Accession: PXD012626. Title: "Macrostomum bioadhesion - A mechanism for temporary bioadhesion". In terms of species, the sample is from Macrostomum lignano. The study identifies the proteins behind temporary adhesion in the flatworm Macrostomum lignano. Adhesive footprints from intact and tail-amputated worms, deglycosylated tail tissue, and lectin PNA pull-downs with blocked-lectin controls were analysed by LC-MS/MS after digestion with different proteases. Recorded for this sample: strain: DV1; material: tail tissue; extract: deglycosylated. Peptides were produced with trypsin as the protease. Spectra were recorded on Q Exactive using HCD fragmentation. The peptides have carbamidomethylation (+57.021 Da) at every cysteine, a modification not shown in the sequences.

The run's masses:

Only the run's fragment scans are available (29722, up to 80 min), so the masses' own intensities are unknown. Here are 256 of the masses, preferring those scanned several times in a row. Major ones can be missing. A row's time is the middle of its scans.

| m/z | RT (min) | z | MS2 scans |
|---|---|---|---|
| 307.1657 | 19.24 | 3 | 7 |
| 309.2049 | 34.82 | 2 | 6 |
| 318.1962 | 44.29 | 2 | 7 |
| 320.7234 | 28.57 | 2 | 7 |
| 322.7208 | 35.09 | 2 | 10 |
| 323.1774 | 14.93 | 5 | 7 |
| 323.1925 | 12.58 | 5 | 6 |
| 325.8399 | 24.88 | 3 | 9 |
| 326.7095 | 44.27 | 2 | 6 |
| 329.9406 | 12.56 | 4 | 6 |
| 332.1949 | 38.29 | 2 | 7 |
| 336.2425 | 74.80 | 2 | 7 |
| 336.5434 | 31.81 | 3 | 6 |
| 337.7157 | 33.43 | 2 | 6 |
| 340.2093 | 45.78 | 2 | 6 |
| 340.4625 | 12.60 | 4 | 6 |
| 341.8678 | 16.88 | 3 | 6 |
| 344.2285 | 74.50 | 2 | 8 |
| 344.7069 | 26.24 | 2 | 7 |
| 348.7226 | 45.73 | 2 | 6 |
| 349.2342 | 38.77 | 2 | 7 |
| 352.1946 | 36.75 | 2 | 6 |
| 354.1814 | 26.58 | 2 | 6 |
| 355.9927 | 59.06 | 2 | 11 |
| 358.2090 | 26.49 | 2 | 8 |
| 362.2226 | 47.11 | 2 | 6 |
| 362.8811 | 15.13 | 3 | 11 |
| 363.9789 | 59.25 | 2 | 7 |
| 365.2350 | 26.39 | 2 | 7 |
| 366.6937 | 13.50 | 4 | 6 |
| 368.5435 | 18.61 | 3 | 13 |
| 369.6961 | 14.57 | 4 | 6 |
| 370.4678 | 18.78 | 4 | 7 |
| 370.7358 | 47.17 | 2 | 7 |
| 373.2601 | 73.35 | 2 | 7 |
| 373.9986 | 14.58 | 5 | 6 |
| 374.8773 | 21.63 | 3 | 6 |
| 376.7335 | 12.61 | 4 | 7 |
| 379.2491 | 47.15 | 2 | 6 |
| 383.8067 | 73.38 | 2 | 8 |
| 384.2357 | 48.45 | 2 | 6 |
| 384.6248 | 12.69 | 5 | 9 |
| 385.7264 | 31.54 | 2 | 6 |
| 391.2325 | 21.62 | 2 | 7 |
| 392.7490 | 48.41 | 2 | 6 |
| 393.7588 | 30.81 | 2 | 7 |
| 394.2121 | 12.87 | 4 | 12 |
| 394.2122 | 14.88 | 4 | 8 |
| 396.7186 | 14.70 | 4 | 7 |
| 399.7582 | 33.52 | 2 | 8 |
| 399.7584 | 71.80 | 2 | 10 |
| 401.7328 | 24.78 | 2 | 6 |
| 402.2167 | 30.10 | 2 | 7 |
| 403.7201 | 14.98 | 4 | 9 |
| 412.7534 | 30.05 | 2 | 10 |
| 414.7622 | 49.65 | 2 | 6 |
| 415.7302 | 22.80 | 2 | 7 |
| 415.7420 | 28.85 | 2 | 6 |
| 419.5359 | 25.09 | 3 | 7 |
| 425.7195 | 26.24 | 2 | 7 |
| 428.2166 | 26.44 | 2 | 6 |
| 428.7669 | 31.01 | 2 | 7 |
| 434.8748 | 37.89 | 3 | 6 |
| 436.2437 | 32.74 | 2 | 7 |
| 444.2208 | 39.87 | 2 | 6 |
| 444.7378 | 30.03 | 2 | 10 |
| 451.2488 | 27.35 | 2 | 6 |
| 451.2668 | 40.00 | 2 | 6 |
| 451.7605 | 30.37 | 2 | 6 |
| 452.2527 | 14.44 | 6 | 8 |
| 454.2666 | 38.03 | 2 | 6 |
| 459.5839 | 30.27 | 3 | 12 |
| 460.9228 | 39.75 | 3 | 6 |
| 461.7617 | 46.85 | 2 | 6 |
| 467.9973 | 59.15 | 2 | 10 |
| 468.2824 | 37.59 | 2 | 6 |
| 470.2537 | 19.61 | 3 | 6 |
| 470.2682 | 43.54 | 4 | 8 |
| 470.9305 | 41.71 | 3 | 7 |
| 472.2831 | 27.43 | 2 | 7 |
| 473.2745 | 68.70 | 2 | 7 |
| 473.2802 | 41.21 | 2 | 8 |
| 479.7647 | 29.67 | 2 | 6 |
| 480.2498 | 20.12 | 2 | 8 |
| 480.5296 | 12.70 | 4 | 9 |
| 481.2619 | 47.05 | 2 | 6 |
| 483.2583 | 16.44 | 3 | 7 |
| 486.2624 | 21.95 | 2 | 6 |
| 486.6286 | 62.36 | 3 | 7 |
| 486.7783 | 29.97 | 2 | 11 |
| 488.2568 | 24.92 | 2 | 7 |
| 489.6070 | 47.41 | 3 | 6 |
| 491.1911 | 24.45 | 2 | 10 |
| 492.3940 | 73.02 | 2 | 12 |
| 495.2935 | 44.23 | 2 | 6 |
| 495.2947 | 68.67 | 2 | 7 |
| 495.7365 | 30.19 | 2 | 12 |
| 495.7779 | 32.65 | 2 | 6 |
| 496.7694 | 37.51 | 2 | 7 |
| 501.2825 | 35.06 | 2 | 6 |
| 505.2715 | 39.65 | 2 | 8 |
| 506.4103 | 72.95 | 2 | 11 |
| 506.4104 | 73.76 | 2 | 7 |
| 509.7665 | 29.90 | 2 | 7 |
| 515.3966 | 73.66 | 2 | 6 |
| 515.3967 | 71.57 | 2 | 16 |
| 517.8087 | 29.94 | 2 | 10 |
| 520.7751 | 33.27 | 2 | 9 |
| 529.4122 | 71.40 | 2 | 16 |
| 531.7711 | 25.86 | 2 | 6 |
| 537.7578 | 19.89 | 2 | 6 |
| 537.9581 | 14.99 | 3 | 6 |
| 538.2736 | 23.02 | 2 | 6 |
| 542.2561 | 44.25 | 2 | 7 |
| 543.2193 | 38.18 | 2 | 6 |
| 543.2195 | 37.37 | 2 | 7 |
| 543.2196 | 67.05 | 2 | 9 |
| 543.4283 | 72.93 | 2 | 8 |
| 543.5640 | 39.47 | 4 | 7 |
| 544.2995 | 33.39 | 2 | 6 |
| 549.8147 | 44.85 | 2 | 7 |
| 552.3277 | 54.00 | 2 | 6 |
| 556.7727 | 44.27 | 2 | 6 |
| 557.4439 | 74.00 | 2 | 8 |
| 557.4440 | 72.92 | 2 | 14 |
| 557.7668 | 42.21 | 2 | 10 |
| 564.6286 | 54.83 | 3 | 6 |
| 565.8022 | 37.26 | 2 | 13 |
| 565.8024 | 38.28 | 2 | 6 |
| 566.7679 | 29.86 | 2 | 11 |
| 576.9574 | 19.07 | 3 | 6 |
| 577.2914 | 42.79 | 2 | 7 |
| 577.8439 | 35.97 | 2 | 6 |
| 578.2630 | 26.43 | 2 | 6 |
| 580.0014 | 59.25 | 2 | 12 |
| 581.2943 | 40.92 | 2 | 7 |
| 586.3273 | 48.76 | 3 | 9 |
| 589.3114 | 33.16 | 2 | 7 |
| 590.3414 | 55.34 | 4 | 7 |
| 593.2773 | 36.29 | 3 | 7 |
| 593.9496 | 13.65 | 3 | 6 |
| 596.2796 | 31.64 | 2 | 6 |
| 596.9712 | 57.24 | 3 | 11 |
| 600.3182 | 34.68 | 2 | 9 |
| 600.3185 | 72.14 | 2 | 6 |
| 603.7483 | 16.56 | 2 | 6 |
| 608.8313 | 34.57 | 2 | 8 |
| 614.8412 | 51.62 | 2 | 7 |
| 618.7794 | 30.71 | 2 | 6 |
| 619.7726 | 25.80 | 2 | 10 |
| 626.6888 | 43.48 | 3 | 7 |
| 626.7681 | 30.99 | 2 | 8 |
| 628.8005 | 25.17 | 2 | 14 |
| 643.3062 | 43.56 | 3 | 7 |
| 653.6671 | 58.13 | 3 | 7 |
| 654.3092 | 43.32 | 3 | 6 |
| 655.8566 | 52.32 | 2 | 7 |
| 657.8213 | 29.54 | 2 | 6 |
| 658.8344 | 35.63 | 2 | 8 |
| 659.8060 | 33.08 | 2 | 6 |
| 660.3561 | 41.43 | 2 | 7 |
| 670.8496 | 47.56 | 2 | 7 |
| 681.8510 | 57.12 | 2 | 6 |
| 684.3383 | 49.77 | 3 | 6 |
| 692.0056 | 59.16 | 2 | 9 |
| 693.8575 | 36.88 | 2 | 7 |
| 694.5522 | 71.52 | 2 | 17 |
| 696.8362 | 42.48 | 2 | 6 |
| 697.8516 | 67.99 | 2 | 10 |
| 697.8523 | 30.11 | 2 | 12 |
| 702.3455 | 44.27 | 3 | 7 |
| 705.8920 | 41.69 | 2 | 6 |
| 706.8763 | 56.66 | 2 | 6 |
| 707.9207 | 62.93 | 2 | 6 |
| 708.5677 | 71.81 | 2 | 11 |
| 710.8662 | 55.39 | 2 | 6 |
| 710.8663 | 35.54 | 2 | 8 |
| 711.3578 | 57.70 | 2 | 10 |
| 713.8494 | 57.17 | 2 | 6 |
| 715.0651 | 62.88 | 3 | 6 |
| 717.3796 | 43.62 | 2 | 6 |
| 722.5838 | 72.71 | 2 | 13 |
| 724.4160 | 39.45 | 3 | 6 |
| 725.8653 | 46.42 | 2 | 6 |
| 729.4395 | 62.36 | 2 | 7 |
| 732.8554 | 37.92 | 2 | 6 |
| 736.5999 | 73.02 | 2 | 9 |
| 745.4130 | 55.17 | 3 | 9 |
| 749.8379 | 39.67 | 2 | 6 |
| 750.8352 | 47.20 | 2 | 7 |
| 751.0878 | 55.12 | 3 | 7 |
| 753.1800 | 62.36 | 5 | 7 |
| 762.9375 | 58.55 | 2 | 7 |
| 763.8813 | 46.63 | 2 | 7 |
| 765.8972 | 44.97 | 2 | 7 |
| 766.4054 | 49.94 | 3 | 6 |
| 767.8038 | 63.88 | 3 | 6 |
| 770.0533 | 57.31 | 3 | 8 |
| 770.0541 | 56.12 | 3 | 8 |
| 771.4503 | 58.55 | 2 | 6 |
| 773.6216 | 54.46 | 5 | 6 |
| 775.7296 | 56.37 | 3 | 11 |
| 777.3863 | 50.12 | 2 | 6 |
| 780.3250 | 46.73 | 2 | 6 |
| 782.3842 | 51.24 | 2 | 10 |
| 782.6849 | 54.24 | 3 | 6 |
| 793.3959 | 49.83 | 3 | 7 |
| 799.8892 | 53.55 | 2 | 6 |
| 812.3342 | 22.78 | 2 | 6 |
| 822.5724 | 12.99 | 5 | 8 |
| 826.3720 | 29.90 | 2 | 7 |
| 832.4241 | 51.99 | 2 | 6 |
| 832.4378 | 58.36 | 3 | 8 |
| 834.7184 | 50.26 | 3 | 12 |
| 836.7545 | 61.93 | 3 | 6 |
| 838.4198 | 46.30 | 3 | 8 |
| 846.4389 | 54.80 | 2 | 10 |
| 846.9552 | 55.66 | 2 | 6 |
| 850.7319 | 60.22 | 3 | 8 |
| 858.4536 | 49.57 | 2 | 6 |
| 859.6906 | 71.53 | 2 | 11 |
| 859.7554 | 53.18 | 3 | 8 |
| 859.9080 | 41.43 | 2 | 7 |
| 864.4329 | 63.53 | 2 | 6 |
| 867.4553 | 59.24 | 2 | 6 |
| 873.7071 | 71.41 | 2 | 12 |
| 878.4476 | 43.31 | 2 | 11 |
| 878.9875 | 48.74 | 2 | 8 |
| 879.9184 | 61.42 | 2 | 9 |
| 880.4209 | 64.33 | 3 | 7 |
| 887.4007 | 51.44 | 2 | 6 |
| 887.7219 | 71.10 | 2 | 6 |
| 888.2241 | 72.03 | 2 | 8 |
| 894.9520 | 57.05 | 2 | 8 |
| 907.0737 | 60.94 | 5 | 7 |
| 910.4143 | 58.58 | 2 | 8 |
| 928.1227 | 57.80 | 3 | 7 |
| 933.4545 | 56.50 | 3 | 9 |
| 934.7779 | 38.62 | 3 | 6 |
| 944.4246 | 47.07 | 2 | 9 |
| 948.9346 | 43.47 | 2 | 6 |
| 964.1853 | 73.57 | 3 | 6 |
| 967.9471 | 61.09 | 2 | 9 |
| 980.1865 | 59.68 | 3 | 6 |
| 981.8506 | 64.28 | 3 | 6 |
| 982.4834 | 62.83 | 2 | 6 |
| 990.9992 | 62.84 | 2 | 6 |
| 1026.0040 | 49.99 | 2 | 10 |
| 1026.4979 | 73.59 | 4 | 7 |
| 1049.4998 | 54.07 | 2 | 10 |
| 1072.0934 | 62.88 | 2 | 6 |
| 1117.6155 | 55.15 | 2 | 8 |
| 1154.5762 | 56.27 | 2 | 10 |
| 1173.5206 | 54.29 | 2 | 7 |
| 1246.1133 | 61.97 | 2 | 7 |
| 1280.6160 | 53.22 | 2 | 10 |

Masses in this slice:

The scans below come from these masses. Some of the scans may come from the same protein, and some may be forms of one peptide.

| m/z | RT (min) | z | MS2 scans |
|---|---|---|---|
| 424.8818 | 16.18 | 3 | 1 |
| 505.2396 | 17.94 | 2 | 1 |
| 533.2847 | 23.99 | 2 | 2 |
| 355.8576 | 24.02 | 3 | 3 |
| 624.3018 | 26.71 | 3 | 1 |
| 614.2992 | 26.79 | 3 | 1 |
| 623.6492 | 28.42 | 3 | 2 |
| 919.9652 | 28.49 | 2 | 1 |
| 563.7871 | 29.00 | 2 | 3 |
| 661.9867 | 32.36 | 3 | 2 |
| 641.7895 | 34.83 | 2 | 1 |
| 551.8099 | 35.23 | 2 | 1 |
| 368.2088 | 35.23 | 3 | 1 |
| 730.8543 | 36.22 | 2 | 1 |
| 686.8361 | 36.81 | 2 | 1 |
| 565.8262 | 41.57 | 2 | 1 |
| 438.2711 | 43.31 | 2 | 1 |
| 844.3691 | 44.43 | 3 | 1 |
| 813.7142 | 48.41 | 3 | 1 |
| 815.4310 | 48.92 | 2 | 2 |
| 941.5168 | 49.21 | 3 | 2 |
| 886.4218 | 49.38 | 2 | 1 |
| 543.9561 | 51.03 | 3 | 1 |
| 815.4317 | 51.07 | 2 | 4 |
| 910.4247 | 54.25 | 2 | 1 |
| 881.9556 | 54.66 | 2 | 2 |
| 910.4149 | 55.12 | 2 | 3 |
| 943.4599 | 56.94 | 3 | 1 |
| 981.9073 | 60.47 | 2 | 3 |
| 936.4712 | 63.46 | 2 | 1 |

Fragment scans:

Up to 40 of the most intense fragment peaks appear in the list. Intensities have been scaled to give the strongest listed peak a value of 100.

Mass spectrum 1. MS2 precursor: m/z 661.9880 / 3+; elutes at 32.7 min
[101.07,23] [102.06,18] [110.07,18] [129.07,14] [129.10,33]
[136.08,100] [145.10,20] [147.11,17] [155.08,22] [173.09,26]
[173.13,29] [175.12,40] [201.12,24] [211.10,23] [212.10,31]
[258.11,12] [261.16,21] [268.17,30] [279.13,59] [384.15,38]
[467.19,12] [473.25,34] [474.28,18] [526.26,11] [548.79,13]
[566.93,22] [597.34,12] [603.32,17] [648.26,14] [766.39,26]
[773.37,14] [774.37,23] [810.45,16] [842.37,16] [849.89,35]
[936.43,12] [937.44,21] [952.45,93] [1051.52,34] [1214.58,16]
Matched peaks:
immonium E 102.06
immonium Y 136.08
a2+ 145.10
b2-H2O+ 155.08
b2+ 173.09
y1+ 175.12
int(PN) 212.10
b3-H2O+ 268.17
int(PNGD) 384.15
y4+ 474.28
y9++ 526.26
y15+++ 566.93
y5+ 603.32
int(PNGDTY) 648.26
y6+ 766.39
y15++ 849.89
y8+ 952.45
y9+ 1051.52
y10+ 1214.58
Plausible peptides:
1. ATLPNGDTYVGEYENGKR	high

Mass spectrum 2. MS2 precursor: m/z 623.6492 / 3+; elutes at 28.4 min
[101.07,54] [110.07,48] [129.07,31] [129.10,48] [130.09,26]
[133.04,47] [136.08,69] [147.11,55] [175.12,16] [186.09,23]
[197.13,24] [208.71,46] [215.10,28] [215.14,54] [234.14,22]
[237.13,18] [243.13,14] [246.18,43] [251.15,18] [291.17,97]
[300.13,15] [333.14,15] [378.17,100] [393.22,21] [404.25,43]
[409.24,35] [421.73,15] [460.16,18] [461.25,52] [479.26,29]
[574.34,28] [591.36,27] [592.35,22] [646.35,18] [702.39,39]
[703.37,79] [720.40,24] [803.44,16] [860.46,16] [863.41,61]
Matched peaks:
immonium Q 101.07
immonium H 110.07
y1-H2O+ 129.10
y1-NH3+ 130.09
immonium C(cam) 133.04
y1+ 147.11
int(GQ) 186.09
a2+ 215.14
y2+ 234.14
int(VH) 237.13
b2+ 243.13
int(HL) 251.15
y3+ 291.17
int(GNQ) 300.13
y4+ 404.25
int(QCGN) 460.16
b4-H2O+ 461.25
b4+ 479.26
b5-H2O+ 574.34
b5+ 592.35
y6+ 646.35
b6-H2O+ 702.39
y7+ 703.37
b6+ 720.40
b7-H2O+ 803.44
b8-H2O+ 860.46
y8+ 863.41
Plausible peptides:
1. EIVHLQTGQCGNQIGSK	high

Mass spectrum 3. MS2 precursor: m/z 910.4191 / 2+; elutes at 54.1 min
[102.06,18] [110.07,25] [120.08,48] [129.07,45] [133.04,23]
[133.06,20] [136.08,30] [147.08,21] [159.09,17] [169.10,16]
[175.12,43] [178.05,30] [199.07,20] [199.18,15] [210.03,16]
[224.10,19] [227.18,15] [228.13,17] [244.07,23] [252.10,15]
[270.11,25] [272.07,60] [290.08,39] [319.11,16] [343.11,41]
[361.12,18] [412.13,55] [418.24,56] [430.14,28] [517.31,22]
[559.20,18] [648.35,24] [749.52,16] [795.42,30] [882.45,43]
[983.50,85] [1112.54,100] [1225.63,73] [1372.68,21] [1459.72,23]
Matched peaks:
a1+ 102.06
immonium F 120.08
immonium C(cam) 133.04
y1+ 175.12
b2-H2O+ 272.07
b2+ 290.08
int(CAS) 319.11
b3-H2O+ 343.11
b3+ 361.12
y4+ 418.24
b4-H2O+ 430.14
y5+ 517.31
y6+ 648.35
y7+ 795.42
y8+ 882.45
y9+ 983.50
y10+ 1112.54
y11+ 1225.63
y12+ 1372.68
y13+ 1459.72
Plausible peptides:
1. ECASFLETSFMVGSVR	high

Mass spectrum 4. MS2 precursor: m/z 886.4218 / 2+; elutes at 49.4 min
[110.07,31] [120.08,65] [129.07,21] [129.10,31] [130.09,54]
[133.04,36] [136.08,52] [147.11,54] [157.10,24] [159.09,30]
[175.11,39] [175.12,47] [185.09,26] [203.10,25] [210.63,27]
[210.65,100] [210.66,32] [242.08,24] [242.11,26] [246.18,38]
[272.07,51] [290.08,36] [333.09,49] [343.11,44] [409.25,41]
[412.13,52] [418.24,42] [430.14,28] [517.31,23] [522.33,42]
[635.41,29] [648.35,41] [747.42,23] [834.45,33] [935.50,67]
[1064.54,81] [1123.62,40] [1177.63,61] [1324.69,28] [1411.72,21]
Matched peaks:
immonium F 120.08
int(VG-CO) 129.10
immonium C(cam) 133.04
int(VG) 157.10
y1+ 175.12
b2-H2O+ 272.07
b2+ 290.08
b3-H2O+ 343.11
y4+ 418.24
b4-H2O+ 430.14
y5+ 517.31
y6+ 648.35
y7+ 747.42
y8+ 834.45
y9+ 935.50
y10+ 1064.54
y11+ 1177.63
y12+ 1324.69
y13+ 1411.72
Plausible peptides:
1. ECASFLETSVMVGSVR	high

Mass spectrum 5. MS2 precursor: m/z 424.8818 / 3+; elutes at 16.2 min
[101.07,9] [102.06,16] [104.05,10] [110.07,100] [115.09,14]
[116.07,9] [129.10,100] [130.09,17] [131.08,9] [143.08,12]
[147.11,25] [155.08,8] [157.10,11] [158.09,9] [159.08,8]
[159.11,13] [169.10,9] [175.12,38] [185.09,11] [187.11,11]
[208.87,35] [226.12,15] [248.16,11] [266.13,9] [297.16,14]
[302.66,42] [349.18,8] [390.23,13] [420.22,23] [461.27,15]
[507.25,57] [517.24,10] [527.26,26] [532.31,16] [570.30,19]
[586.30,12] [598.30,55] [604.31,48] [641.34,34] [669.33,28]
Matched peaks:
y1-NH3+ 158.09
y1+ 175.12
y6++ 302.66
y3+ 349.18
y4+ 420.22
y5+ 507.25
b5+ 527.26
y12-H2O++ 570.30
y6-H2O+ 586.30
b6+ 598.30
y6+ 604.31
a7+ 641.34
b7+ 669.33
Plausible peptides:
1. DRPSAAAPSASSR	high

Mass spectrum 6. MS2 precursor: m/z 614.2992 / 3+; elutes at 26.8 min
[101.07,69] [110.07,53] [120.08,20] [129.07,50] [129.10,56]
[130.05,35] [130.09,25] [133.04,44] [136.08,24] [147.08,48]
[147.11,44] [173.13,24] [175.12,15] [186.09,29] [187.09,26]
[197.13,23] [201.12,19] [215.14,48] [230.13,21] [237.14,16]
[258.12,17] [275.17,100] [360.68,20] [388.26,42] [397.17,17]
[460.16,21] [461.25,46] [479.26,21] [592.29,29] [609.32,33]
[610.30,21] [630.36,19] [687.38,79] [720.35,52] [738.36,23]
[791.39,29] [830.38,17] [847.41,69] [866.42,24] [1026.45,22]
Matched peaks:
immonium Q 101.07
immonium H 110.07
int(AG) 129.07
y1-H2O+ 129.10
y1-NH3+ 130.09
immonium C(cam) 133.04
y1+ 147.11
int(GQ) 186.09
y2-NH3+ 201.12
a2+ 215.14
int(VH) 237.14
y3+ 275.17
b6-H2O++ 360.68
y4+ 388.26
int(HMQ) 397.17
int(QCGN) 460.16
b4-H2O+ 461.25
b4+ 479.26
b5-H2O+ 592.29
b5+ 610.30
y6+ 630.36
y7+ 687.38
b6-H2O+ 720.35
b6+ 738.36
b7-H2O+ 791.39
y8-NH3+ 830.38
y8+ 847.41
b8+ 866.42
Plausible peptides:
1. EIVHMQAGQCGNQIGAK	high

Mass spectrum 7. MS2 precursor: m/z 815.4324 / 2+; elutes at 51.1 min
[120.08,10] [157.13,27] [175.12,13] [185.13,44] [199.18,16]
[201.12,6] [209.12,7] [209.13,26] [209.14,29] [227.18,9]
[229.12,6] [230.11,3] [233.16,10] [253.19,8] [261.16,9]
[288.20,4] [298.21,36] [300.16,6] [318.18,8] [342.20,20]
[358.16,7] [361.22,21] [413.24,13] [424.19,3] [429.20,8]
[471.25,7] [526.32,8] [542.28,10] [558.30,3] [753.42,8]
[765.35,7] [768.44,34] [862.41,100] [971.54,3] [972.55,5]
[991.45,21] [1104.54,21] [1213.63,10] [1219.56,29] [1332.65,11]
Matched peaks:
a2+ 157.13
y1+ 175.12
b2+ 185.13
int(IL-CO) 199.18
int(ID-CO) 201.12
int(IL) 227.18
int(ID) 229.12
b3+ 298.21
int(LID) 342.20
int(DLE) 358.16
y3+ 361.22
int(IDLE) 471.25
b5+ 526.32
y7+ 765.35
y8+ 862.41
y9+ 991.45
y10+ 1104.54
y11+ 1219.56
y12+ 1332.65
Plausible peptides:
1. AILIDLEPGTMDSVR	high

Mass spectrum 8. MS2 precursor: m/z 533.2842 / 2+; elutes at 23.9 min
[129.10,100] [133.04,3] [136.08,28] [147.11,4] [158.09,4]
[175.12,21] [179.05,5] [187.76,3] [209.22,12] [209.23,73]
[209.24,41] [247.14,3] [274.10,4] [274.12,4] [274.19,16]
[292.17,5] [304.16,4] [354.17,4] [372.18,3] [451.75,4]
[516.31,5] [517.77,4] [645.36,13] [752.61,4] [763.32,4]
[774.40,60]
Matched peaks:
immonium Y 136.08
y1-NH3+ 158.09
y1+ 175.12
y2+ 274.19
b2+ 292.17
int(EEL-H2O) 354.17
int(EEL) 372.18
y7++ 451.75
y4+ 516.31
y5+ 645.36
y6+ 774.40
Plausible peptides:
1. YKEELEVR	high

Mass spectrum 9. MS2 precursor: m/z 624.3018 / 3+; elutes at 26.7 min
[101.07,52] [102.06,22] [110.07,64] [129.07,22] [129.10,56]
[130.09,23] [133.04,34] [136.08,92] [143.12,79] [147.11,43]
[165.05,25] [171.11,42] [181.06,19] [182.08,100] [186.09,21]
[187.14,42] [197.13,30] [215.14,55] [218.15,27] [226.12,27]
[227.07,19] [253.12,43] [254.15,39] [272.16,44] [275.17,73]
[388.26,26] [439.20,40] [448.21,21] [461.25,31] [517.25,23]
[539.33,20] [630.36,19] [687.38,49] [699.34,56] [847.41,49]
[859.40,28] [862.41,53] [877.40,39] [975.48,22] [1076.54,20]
Matched peaks:
immonium Q 101.07
a1+ 102.06
immonium H 110.07
y1-H2O+ 129.10
y1-NH3+ 130.09
immonium C(cam) 133.04
y1+ 147.11
a2+ 215.14
y2+ 218.15
y3+ 275.17
y4+ 388.26
b4-H2O+ 461.25
y6+ 630.36
y7+ 687.38
y8+ 847.41
Plausible peptides:
1. EIVHMQTGQCGNQIGAK	high

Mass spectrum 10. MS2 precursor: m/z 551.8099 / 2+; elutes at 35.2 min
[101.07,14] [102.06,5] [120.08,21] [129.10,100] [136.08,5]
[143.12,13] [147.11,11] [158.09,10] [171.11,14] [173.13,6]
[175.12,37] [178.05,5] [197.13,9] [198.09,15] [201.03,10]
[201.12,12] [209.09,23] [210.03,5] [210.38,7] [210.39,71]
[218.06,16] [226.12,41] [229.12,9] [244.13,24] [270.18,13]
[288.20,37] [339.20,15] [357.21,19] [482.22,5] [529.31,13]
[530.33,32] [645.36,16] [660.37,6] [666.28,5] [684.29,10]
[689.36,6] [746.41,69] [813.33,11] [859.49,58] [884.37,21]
Matched peaks:
immonium E 102.06
y1-NH3+ 158.09
y1+ 175.12
int(DL-CO) 201.12
b2-H2O+ 226.12
int(DL) 229.12
b2+ 244.13
y2+ 288.20
b3-H2O+ 339.20
b3+ 357.21
y4+ 530.33
y5+ 645.36
y6+ 746.41
y7+ 859.49
Plausible peptides:
1. DKLTDLELR	high

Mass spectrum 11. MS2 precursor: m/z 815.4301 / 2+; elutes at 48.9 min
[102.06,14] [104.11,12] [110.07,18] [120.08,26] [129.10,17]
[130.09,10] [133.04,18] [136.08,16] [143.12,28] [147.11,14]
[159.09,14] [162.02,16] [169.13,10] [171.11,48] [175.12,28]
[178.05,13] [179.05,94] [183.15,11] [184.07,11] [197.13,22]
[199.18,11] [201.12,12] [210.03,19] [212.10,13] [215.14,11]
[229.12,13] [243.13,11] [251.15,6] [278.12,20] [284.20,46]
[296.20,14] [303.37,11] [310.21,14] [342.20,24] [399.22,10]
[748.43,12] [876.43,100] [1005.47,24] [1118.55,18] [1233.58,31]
Matched peaks:
immonium E 102.06
a2+ 143.12
b2+ 171.11
y1+ 175.12
b3+ 284.20
int(LID) 342.20
y8+ 876.43
y9+ 1005.47
y10+ 1118.55
y11+ 1233.58
Plausible peptides:
1. AVLIDLEPGTMESVR	high

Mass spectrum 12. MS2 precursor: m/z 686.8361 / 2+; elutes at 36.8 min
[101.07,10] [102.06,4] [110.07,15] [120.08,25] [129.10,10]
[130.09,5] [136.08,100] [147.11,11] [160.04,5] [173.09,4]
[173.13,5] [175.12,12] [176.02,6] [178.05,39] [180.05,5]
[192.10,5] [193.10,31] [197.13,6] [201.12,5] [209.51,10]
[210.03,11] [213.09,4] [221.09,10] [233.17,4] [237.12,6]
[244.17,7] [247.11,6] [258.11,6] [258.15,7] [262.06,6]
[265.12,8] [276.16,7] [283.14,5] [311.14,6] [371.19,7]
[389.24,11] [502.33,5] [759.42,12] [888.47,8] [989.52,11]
Matched peaks:
immonium E 102.06
y1-H2O+ 129.10
y1-NH3+ 130.09
immonium Y 136.08
y1+ 147.11
a2+ 193.10
b2+ 221.09
int(YT-CO) 237.12
int(YT-H2O) 247.11
int(EGA) 258.11
y2-H2O+ 258.15
int(YT) 265.12
y2+ 276.16
int(GAEI) 371.19
y3+ 389.24
y4+ 502.33
y7+ 759.42
y8+ 888.47
y9+ 989.52
Plausible peptides:
1. GYYTEGAEIIEK	high

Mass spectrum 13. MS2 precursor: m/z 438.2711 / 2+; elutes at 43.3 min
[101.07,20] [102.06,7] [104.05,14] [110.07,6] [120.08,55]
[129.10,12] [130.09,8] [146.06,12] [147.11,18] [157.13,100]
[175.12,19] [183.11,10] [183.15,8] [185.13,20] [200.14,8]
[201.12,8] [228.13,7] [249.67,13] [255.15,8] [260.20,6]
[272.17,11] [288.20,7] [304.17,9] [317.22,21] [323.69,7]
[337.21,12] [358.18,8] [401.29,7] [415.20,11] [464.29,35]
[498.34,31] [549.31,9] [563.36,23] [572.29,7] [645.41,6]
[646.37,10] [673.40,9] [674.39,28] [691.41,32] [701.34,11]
Matched peaks:
immonium Q 101.07
immonium F 120.08
y1-H2O+ 129.10
y1-NH3+ 130.09
y1+ 147.11
a2+ 157.13
b2+ 185.13
int(QV-CO) 200.14
int(QV) 228.13
y2+ 260.20
int(VFG) 304.17
y3+ 317.22
y4+ 464.29
y5+ 563.36
y6-NH3+ 674.39
y6+ 691.41
Plausible peptides:
1. ALQVFGLK	high

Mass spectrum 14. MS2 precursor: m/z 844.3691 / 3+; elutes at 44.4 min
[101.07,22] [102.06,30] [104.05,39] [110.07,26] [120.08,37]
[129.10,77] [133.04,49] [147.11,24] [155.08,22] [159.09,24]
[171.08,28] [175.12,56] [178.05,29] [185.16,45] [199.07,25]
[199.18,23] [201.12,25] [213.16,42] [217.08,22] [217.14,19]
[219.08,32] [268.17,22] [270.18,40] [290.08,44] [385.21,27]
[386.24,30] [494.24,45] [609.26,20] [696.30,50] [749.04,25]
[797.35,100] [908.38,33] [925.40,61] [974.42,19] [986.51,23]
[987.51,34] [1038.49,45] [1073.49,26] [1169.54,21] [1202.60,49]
Matched peaks:
immonium Q 101.07
immonium E 102.06
immonium M 104.05
immonium C(cam) 133.04
y1+ 175.12
y4+ 494.24
y5+ 609.26
y6+ 696.30
y7+ 797.35
y8-NH3+ 908.38
y8+ 925.40
b9+ 974.42
y9+ 1038.49
b10+ 1073.49
y10+ 1169.54
Plausible peptides:
1. AKQDVEDMGVCEMLQTSDSTMR	fairly high

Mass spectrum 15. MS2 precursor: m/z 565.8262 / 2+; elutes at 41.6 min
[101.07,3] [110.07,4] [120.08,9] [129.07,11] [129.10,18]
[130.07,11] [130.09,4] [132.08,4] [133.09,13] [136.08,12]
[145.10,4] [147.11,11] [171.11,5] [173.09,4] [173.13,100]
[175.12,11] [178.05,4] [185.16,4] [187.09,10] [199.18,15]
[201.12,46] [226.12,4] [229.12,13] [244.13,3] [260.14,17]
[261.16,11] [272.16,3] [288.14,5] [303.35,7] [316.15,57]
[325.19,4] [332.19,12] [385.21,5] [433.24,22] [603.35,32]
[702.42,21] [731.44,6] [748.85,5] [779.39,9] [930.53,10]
Matched peaks:
y1-H2O+ 129.10
y1-NH3+ 130.09
int(TA-CO) 145.10
y1+ 147.11
int(GI) 171.11
int(TA) 173.09
a2+ 173.13
b2+ 201.12
int(LD) 229.12
y2-NH3+ 244.13
y2+ 261.16
int(GIT) 272.16
b3+ 316.15
y3+ 332.19
int(DLVG) 385.21
y4+ 433.24
y6+ 603.35
y7+ 702.42
y9+ 930.53
Plausible peptides:
1. SLDLVGITANK	high

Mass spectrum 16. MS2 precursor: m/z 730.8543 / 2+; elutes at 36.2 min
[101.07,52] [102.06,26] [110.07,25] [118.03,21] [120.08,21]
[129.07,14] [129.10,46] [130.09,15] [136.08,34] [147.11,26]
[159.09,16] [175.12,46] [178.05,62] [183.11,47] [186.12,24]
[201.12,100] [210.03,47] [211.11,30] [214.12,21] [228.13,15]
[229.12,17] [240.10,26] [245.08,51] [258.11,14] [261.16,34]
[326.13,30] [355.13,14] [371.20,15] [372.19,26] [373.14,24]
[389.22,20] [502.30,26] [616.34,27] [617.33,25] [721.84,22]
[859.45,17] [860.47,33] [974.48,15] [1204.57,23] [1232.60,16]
Matched peaks:
immonium Q 101.07
a1+ 102.06
y1-H2O+ 129.10
y1-NH3+ 130.09
y1+ 147.11
a2+ 201.12
b2-H2O+ 211.11
b2+ 229.12
y2+ 261.16
b3-H2O+ 326.13
int(DEQ-H2O) 355.13
y3-H2O+ 371.20
y3-NH3+ 372.19
int(DEQ) 373.14
y3+ 389.22
y4+ 502.30
y5+ 616.34
y7+ 860.47
y10+ 1232.60
Plausible peptides:
1. EVDEQMLNLQNK	high
Looks chimeric with: QQTEDEIAELER, charge 2, m/z 730.85; its peaks: y1+ 175.12, y5+ 617.33, y7+ 859.45, y8+ 974.48, y10+ 1204.57

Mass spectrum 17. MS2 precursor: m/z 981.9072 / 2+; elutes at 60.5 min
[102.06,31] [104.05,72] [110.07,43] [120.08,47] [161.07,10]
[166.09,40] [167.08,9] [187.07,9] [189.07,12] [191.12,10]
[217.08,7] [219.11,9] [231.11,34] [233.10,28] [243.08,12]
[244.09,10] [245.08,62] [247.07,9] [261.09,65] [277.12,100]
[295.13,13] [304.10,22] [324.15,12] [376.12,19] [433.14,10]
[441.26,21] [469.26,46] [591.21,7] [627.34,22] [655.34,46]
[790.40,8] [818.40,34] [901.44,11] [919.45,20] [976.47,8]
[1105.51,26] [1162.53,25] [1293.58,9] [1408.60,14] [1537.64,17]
Matched peaks:
immonium E 102.06
immonium M 104.05
immonium H 110.07
immonium F 120.08
int(GM-CO) 161.07
y1+ 166.09
int(GE) 187.07
int(GM) 189.07
a2+ 191.12
int(DE-CO) 217.08
b2+ 219.11
int(EM-CO) 233.10
int(EM-H2O) 243.08
int(GEG) 244.09
int(DE) 245.08
int(MD) 247.07
int(EM) 261.09
y2-H2O+ 277.12
y2+ 295.13
int(GMD) 304.10
int(HW) 324.15
int(MDE) 376.12
int(EGMD) 433.14
a4+ 441.26
b4+ 469.26
a5+ 627.34
b5+ 655.34
a6+ 790.40
b6+ 818.40
b7-H2O+ 901.44
b7+ 919.45
b8+ 976.47
b9+ 1105.51
b10+ 1162.53
b11+ 1293.58
b12+ 1408.60
b13+ 1537.64
Plausible peptides:
1. AFLHWYTGEGMDEMEF	high

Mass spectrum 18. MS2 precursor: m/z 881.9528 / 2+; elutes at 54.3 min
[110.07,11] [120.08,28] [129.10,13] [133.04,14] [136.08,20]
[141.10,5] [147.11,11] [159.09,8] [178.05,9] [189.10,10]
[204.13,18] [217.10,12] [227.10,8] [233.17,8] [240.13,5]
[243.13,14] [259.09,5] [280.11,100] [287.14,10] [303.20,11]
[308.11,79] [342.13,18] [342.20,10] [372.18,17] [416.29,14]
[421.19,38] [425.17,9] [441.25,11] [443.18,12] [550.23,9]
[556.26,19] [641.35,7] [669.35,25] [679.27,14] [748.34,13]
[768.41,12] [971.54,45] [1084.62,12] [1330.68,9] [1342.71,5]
Matched peaks:
immonium F 120.08
y1-H2O+ 129.10
a1+ 133.04
y1+ 147.11
y2+ 204.13
int(PE) 227.10
int(IE) 243.13
int(EE) 259.09
a2+ 280.11
y3+ 303.20
b2+ 308.11
int(PED) 342.13
int(IEE) 372.18
y4+ 416.29
b3+ 421.19
int(PEDT) 443.18
b4+ 550.23
int(PEDTL) 556.26
int(PEDTLL) 669.35
b5+ 679.27
y9+ 971.54
y10+ 1084.62
y12+ 1342.71
Plausible peptides:
1. CFIEEIPEDTLLVGK	high

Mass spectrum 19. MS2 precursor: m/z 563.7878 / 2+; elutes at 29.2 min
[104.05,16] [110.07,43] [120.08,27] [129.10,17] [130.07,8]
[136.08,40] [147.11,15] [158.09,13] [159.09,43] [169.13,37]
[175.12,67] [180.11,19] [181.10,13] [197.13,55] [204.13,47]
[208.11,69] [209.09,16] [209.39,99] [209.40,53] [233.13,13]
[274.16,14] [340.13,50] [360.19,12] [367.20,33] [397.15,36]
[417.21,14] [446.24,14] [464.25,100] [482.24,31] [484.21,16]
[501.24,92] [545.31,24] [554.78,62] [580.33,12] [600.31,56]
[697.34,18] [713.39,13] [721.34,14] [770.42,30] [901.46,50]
Matched peaks:
immonium M 104.05
y1-NH3+ 158.09
int(VP-CO) 169.13
y1+ 175.12
int(VP) 197.13
b2-H2O+ 208.11
b2-NH3+ 209.09
b3-NH3+ 340.13
b4-NH3+ 397.15
y4-NH3+ 484.21
y4+ 501.24
prec-H2O++ 554.78
y5+ 600.31
y6+ 713.39
y7+ 770.42
y8+ 901.46
Plausible peptides:
1. QPMGIVPNDR	high

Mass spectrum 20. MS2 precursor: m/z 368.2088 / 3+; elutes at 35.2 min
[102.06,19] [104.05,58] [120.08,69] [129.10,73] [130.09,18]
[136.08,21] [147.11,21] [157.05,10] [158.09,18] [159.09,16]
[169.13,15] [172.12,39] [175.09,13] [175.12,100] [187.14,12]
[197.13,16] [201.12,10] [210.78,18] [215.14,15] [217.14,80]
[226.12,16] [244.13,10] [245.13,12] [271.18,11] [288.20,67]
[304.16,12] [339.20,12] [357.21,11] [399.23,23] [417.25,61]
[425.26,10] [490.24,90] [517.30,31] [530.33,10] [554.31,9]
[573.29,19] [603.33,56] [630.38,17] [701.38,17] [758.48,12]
The same neutral mass as scan 10, at another charge and at about the same time. Shared peaks include that scan's b2+, b3+, y1+, y2+ and y4+.
Matched peaks:
immonium E 102.06
y1-NH3+ 158.09
y1+ 175.12
b2-H2O+ 226.12
b2+ 244.13
y2-NH3+ 271.18
y2+ 288.20
b3-H2O+ 339.20
b3+ 357.21
y3-H2O+ 399.23
y3+ 417.25
y4+ 530.33
b5+ 573.29
Plausible peptides:
1. DKLTDLELR	high

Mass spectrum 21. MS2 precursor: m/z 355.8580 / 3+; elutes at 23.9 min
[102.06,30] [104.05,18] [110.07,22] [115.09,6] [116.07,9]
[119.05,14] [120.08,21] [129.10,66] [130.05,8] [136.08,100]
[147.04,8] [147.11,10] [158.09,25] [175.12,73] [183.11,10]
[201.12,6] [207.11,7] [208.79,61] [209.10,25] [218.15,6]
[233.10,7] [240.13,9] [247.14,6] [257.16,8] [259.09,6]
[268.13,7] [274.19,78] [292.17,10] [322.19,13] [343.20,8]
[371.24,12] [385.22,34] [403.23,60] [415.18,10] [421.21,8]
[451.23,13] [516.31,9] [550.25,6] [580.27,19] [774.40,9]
The same neutral mass as scan 8, at another charge and at about the same time. The peaks in common include scan 8's b2+, y1+, y2+, y4+ and y6+.
Matched peaks:
immonium E 102.06
immonium Y 136.08
y1-NH3+ 158.09
y1+ 175.12
y2-NH3+ 257.16
int(EE) 259.09
y2+ 274.19
b2+ 292.17
y3-H2O+ 385.22
y3+ 403.23
b3+ 421.21
y4+ 516.31
b4+ 550.25
y6+ 774.40
Plausible peptides:
1. YKEELEVR	high

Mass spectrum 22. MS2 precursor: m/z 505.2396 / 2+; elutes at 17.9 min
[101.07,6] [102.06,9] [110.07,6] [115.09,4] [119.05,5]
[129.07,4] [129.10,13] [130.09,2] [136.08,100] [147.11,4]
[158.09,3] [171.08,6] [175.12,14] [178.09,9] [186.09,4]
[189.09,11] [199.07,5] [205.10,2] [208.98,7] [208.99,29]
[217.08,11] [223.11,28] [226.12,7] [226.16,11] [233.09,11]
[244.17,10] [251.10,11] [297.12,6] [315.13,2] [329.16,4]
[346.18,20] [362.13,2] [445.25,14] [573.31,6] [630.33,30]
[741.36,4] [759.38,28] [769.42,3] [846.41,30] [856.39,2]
Matched peaks:
immonium Q 101.07
immonium E 102.06
immonium Y 136.08
y1-NH3+ 158.09
y1+ 175.12
int(GQ) 186.09
int(SE-CO) 189.09
int(SE-H2O) 199.07
int(SE) 217.08
a2+ 223.11
b2-H2O+ 233.09
b2+ 251.10
int(EGQ-H2O) 297.12
int(EGQ) 315.13
y3-NH3+ 329.16
y3+ 346.18
b3-H2O+ 362.13
y4+ 445.25
y5+ 573.31
y6+ 630.33
y7-H2O+ 741.36
y7+ 759.38
y8+ 846.41
Plausible peptides:
1. YSEGQVGNR	high

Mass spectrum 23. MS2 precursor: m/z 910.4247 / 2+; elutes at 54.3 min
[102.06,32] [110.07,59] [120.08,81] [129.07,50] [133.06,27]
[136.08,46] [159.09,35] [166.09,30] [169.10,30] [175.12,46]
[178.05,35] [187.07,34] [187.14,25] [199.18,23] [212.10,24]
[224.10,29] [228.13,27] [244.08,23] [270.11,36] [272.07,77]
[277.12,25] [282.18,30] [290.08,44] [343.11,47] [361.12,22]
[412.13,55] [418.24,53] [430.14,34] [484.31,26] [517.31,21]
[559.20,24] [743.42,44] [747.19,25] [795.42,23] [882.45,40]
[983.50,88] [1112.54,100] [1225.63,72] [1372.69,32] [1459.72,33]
The same precursor as scan 3 and at about the same time. Recurring here: that scan's y5+, y7+, y8+, y9+, y10+, y11+, y12+ and y13+.
Matched peaks:
a1+ 102.06
immonium F 120.08
y1+ 175.12
b2-H2O+ 272.07
b2+ 290.08
b3-H2O+ 343.11
b3+ 361.12
y4+ 418.24
b4-H2O+ 430.14
y5+ 517.31
y7+ 795.42
y8+ 882.45
y9+ 983.50
y10+ 1112.54
y11+ 1225.63
y12+ 1372.69
y13+ 1459.72
Plausible peptides:
1. ECASFLETSFMVGSVR	high

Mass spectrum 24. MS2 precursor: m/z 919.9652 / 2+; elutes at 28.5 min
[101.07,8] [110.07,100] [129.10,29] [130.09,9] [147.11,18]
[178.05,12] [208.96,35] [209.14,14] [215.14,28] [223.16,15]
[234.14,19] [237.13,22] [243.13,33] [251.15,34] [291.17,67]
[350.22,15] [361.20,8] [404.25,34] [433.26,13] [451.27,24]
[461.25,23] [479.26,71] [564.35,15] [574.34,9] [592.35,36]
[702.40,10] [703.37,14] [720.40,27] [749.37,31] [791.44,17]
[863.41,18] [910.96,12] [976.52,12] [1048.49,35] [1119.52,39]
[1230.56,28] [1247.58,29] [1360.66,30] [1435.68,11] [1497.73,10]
Matched peaks:
immonium Q 101.07
immonium H 110.07
y1-H2O+ 129.10
y1-NH3+ 130.09
y1+ 147.11
int(VH-CO) 209.14
a2+ 215.14
int(HL-CO) 223.16
y2+ 234.14
int(VH) 237.13
b2+ 243.13
int(HL) 251.15
y3+ 291.17
int(IVH) 350.22
y4+ 404.25
a4+ 451.27
b4-H2O+ 461.25
b4+ 479.26
a5+ 564.35
b5-H2O+ 574.34
b5+ 592.35
b6-H2O+ 702.40
y7+ 703.37
b6+ 720.40
y14++ 749.37
b7+ 791.44
y8+ 863.41
prec-H2O++ 910.96
b9+ 976.52
y10+ 1048.49
y11+ 1119.52
y12-NH3+ 1230.56
y12+ 1247.58
y13+ 1360.66
b13+ 1435.68
y14+ 1497.73
Plausible peptides:
1. EIVHLQAGQCGNQIGSK	high

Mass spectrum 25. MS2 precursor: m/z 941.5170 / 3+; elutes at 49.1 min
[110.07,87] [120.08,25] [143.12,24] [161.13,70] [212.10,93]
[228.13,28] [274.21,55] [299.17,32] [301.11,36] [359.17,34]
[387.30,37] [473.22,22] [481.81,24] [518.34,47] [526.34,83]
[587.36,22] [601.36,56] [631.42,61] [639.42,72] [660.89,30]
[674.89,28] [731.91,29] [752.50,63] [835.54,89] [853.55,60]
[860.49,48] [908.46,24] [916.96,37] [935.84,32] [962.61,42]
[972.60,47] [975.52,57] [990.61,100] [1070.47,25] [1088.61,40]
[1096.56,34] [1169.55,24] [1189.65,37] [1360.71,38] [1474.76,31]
Matched peaks: no assignments
Plausible peptides: unknown

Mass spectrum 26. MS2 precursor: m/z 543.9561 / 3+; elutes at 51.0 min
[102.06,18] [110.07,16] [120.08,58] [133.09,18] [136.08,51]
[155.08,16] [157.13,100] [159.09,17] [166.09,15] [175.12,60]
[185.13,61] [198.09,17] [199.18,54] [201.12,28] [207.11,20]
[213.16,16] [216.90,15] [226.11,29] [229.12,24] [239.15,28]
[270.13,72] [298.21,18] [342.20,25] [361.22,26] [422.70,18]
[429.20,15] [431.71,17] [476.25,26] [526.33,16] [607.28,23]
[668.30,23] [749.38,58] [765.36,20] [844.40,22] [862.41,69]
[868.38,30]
Same neutral mass as scan 7, at another charge and at about the same time. Recurring here: scan 7's b2+, b3+, b5+, y1+, y3+, y7+ and y8+.
Matched peaks:
immonium E 102.06
int(PG) 155.08
a2+ 157.13
y1+ 175.12
b2+ 185.13
int(ID-CO) 201.12
int(ID) 229.12
b3+ 298.21
int(LID) 342.20
y3+ 361.22
y8-H2O++ 422.70
y8++ 431.71
y4+ 476.25
b5+ 526.33
y5+ 607.28
y7+ 765.36
y8-H2O+ 844.40
y8+ 862.41
Plausible peptides:
1. AILIDLEPGTMDSVR	high

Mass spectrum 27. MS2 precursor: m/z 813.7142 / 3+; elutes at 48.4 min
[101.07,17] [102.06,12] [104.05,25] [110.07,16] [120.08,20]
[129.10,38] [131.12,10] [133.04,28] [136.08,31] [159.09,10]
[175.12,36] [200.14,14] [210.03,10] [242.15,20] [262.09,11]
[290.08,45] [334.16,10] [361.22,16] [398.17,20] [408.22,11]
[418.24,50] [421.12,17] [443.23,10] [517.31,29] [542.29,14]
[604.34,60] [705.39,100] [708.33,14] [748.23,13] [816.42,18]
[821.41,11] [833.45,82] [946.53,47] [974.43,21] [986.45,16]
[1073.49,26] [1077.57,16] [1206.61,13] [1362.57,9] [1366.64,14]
Matched peaks:
immonium Q 101.07
immonium E 102.06
immonium M 104.05
immonium C(cam) 133.04
y1+ 175.12
b2+ 200.14
int(LQ) 242.15
int(CE-CO) 262.09
int(CE) 290.08
y3+ 361.22
y8-H2O++ 408.22
y4+ 418.24
int(CEM) 421.12
b4+ 443.23
y5+ 517.31
b5+ 542.29
y6+ 604.34
y7+ 705.39
y8-NH3+ 816.42
y8+ 833.45
y9+ 946.53
b9+ 974.43
b10+ 1073.49
y10+ 1077.57
y11+ 1206.61
b12+ 1362.57
y12+ 1366.64
Plausible peptides:
1. AKQDVEDMGVCEMLQTSVGSVR	high

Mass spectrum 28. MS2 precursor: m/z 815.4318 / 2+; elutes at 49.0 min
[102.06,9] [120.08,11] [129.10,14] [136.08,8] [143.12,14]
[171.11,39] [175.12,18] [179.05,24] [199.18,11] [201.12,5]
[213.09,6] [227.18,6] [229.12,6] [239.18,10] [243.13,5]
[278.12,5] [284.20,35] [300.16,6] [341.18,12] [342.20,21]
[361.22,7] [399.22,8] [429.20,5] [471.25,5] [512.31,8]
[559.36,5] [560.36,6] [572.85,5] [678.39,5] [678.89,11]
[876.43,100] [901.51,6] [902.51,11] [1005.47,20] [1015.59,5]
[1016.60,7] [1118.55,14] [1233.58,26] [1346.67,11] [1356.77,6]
The same precursor as scan 11 and at about the same time. Recurring here: that scan's b2+, b3+, y1+, y8+, y9+, y10+ and y11+.
Matched peaks:
immonium E 102.06
a2+ 143.12
b2+ 171.11
y1+ 175.12
int(LI-CO) 199.18
int(ID-CO) 201.12
int(LI) 227.18
int(ID) 229.12
int(LE) 243.13
b3+ 284.20
int(LID) 342.20
y3+ 361.22
int(IDLE) 471.25
b5+ 512.31
y8+ 876.43
y9+ 1005.47
y10+ 1118.55
y11+ 1233.58
y12+ 1346.67
Plausible peptides:
1. AVLIDLEPGTMESVR	high

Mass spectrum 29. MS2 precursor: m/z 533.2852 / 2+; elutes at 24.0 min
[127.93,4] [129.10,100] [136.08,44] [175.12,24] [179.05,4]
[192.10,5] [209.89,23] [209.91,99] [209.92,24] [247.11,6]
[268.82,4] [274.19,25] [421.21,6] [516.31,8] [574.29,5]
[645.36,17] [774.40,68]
The same precursor as scan 8 and at about the same time. The peaks in common include scan 8's y1+, y2+, y4+, y5+ and y6+.
Matched peaks:
immonium Y 136.08
y1+ 175.12
y2+ 274.19
b3+ 421.21
y4+ 516.31
y5+ 645.36
y6+ 774.40
Plausible peptides:
1. YKEELEVR	high

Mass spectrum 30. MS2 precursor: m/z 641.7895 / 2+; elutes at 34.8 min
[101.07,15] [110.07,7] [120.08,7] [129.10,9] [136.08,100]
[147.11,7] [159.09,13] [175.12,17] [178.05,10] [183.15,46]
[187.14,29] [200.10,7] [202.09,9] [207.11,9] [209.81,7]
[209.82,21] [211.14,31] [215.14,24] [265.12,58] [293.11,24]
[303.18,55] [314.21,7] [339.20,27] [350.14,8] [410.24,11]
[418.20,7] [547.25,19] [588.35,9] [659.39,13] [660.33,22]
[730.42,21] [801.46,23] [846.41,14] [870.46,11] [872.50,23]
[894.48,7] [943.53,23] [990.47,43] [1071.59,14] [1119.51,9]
Matched peaks:
immonium Q 101.07
immonium Y 136.08
immonium W 159.09
y1+ 175.12
a2+ 265.12
b2+ 293.11
y2+ 303.18
b3+ 350.14
y3+ 418.20
y4+ 547.25
y5+ 660.33
y6+ 846.41
y8+ 990.47
y9+ 1119.51
Plausible peptides:
1. YEGSWIEDQR	high

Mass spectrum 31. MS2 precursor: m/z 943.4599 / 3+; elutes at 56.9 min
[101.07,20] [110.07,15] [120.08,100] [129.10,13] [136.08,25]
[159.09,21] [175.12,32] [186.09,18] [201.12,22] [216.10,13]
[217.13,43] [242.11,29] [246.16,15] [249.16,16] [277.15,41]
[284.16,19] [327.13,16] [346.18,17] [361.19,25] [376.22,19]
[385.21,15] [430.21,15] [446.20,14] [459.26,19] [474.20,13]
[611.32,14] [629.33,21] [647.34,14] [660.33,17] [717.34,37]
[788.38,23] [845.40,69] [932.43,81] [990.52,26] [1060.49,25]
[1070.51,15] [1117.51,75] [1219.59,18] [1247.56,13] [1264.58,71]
Matched peaks:
immonium Q 101.07
immonium F 120.08
immonium W 159.09
y1+ 175.12
int(GQ) 186.09
int(QS) 216.10
b3+ 242.11
y2+ 246.16
int(PDN) 327.13
int(NFV) 361.19
int(PFGQ) 430.21
b5+ 446.20
int(PDNF) 474.20
y6+ 717.34
y7+ 788.38
y8+ 845.40
y9+ 932.43
b9+ 990.52
y10+ 1060.49
y19++ 1070.51
y11+ 1117.51
y22++ 1219.59
y12-NH3+ 1247.56
y12+ 1264.58
Plausible peptides:
1. SGPFGQIFRPDNFVFGQSGAGNNWAR isolated at M+2	high

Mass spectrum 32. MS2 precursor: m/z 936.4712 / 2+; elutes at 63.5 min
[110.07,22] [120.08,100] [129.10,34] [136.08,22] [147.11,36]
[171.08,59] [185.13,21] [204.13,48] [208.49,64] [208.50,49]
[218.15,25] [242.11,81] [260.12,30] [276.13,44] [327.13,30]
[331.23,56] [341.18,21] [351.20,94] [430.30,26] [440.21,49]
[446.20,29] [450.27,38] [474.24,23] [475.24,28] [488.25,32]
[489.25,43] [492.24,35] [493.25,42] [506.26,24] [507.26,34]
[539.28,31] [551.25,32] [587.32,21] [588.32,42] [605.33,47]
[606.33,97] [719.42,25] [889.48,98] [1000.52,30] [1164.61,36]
Matched peaks:
immonium F 120.08
y1-H2O+ 129.10
y1+ 147.11
b2-H2O+ 171.08
y2+ 204.13
b3-H2O+ 242.11
b3+ 260.12
int(AFG) 276.13
int(PDN) 327.13
y3+ 351.20
int(PDNL) 440.21
b5-H2O+ 446.20
y4+ 450.27
int(PDNLV) 539.28
y8+ 889.48
y9-NH3+ 1000.52
y10+ 1164.61
Plausible peptides:
1. STAFGMLFQPDNLVFGK	fairly high

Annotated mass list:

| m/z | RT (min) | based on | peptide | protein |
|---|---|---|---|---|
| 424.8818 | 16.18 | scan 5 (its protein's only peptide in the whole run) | DRPSAAAPSASSR | RED_N domain-containing protein (A0A1I8G6X3) (rests on one peptide) |
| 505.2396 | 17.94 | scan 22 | YSEGQVGNR | Serine hydroxymethyltransferase (A0A267FH55) |
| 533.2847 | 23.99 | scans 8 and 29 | YKEELEVR | Uncharacterized protein (A0A267FTQ5) |
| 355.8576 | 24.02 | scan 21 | YKEELEVR | Uncharacterized protein (A0A267FTQ5) |
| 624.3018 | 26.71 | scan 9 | EIVHMQTGQCGNQIGAK | a variant or close relative of Tubulin beta chain (A0A1I8FZR8) |
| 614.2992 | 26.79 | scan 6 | EIVHMQAGQCGNQIGAK | a variant or close relative of Tubulin beta chain (A0A1I8FZR8) |
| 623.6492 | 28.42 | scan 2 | EIVHLQTGQCGNQIGSK | a variant or close relative of Tubulin beta chain (A0A1I8FZR8) |
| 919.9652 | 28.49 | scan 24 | EIVHLQAGQCGNQIGSK | a variant or close relative of Tubulin beta chain (A0A1I8FZR8) |
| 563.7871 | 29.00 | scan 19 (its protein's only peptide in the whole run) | QPMGIVPNDR | Uncharacterized protein (A0A267EXY0) (rests on one peptide) |
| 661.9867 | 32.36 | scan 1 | ATLPNGDTYVGEYENGKR | UBA domain-containing protein (A0A1I8HE14) |
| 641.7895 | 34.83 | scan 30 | YEGSWIEDQR | UBA domain-containing protein (A0A1I8HE14) |
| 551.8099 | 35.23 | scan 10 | DKLTDLELR | GOLD domain-containing protein (A0A1I8I6E7) |
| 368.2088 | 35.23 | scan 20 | DKLTDLELR | GOLD domain-containing protein (A0A1I8I6E7) |
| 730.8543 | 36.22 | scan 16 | EVDEQMLNLQNK | a variant or close relative of Tubulin beta chain (A0A1I8FZR8) |
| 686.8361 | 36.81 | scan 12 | GYYTEGAEIIEK | a variant or close relative of Tubulin beta chain (A0A1I8FZR8) |
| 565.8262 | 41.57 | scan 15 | SLDLVGITANK | Serine hydroxymethyltransferase (A0A267FH55) |
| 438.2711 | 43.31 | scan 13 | ALQVFGLK | Serine hydroxymethyltransferase (A0A267FH55) |
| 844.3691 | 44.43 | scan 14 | AKQDVEDMGVCEMLQTSDSTMR | Uncharacterized protein (A0A267FTQ5) |
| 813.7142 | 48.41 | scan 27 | AKQDVEDMGVCEMLQTSVGSVR | Uncharacterized protein (A0A267FTQ5) |
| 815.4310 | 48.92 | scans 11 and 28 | AVLIDLEPGTMESVR | a variant or close relative of Tubulin beta chain (A0A1I8FZR8) |
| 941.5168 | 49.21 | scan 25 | unassigned | - |
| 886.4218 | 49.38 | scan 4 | ECASFLETSVMVGSVR | Uncharacterized protein (A0A267FTQ5) |
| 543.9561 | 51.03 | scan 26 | AILIDLEPGTMDSVR | a variant or close relative of Tubulin beta chain (A0A1I8FZR8) |
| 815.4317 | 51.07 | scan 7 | AILIDLEPGTMDSVR | a variant or close relative of Tubulin beta chain (A0A1I8FZR8) |
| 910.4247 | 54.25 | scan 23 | ECASFLETSFMVGSVR | Uncharacterized protein (A0A267FTQ5) |
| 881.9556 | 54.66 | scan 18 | CFIEEIPEDTLLVGK | GOLD domain-containing protein (A0A1I8I6E7) |
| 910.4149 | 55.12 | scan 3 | ECASFLETSFMVGSVR | Uncharacterized protein (A0A267FTQ5) |
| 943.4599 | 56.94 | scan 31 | SGPFGQIFRPDNFVFGQSGAGNNWAR isolated at M+2 | a variant or close relative of Tubulin beta chain (A0A1I8FZR8) |
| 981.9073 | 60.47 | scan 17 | AFLHWYTGEGMDEMEF | Tubulin beta chain (A0A1I8FZR8) |
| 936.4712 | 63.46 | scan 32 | STAFGMLFQPDNLVFGK | a variant or close relative of Tubulin beta chain (A0A1I8FZR8) |

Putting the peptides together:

- Scans 1 and 30: 2 peptides of UBA domain-containing protein (A0A1I8HE14). These scans cover residues 630-647 and 683-692 of its 860 residues.
- Scans 2, 6, 7, 9, 11, 12, 16, 17, 24, 26, 28, 31 and 32: 11 peptides of Tubulin beta chain (A0A1I8FZR8) or of its close relatives.
- Scans 3, 4, 8, 14, 21, 23, 27 and 29: 5 peptides of Uncharacterized protein (BOX15_Mlig000986g19, A0A267FTQ5). These scans cover residues 62-69, 997-1012, 1089-1126 and 1289-1310 of its 1826 residues.
- Scans 10, 18 and 20: 2 peptides of GOLD domain-containing protein (A0A1I8I6E7). These scans cover residues 17-31 and 125-133 of its 244 residues.
- Scans 13, 15 and 22: 3 peptides of Serine hydroxymethyltransferase (BOX15_Mlig000733g2, A0A267FH55). These scans cover residues 64-72, 91-98 and 364-374 of its 472 residues.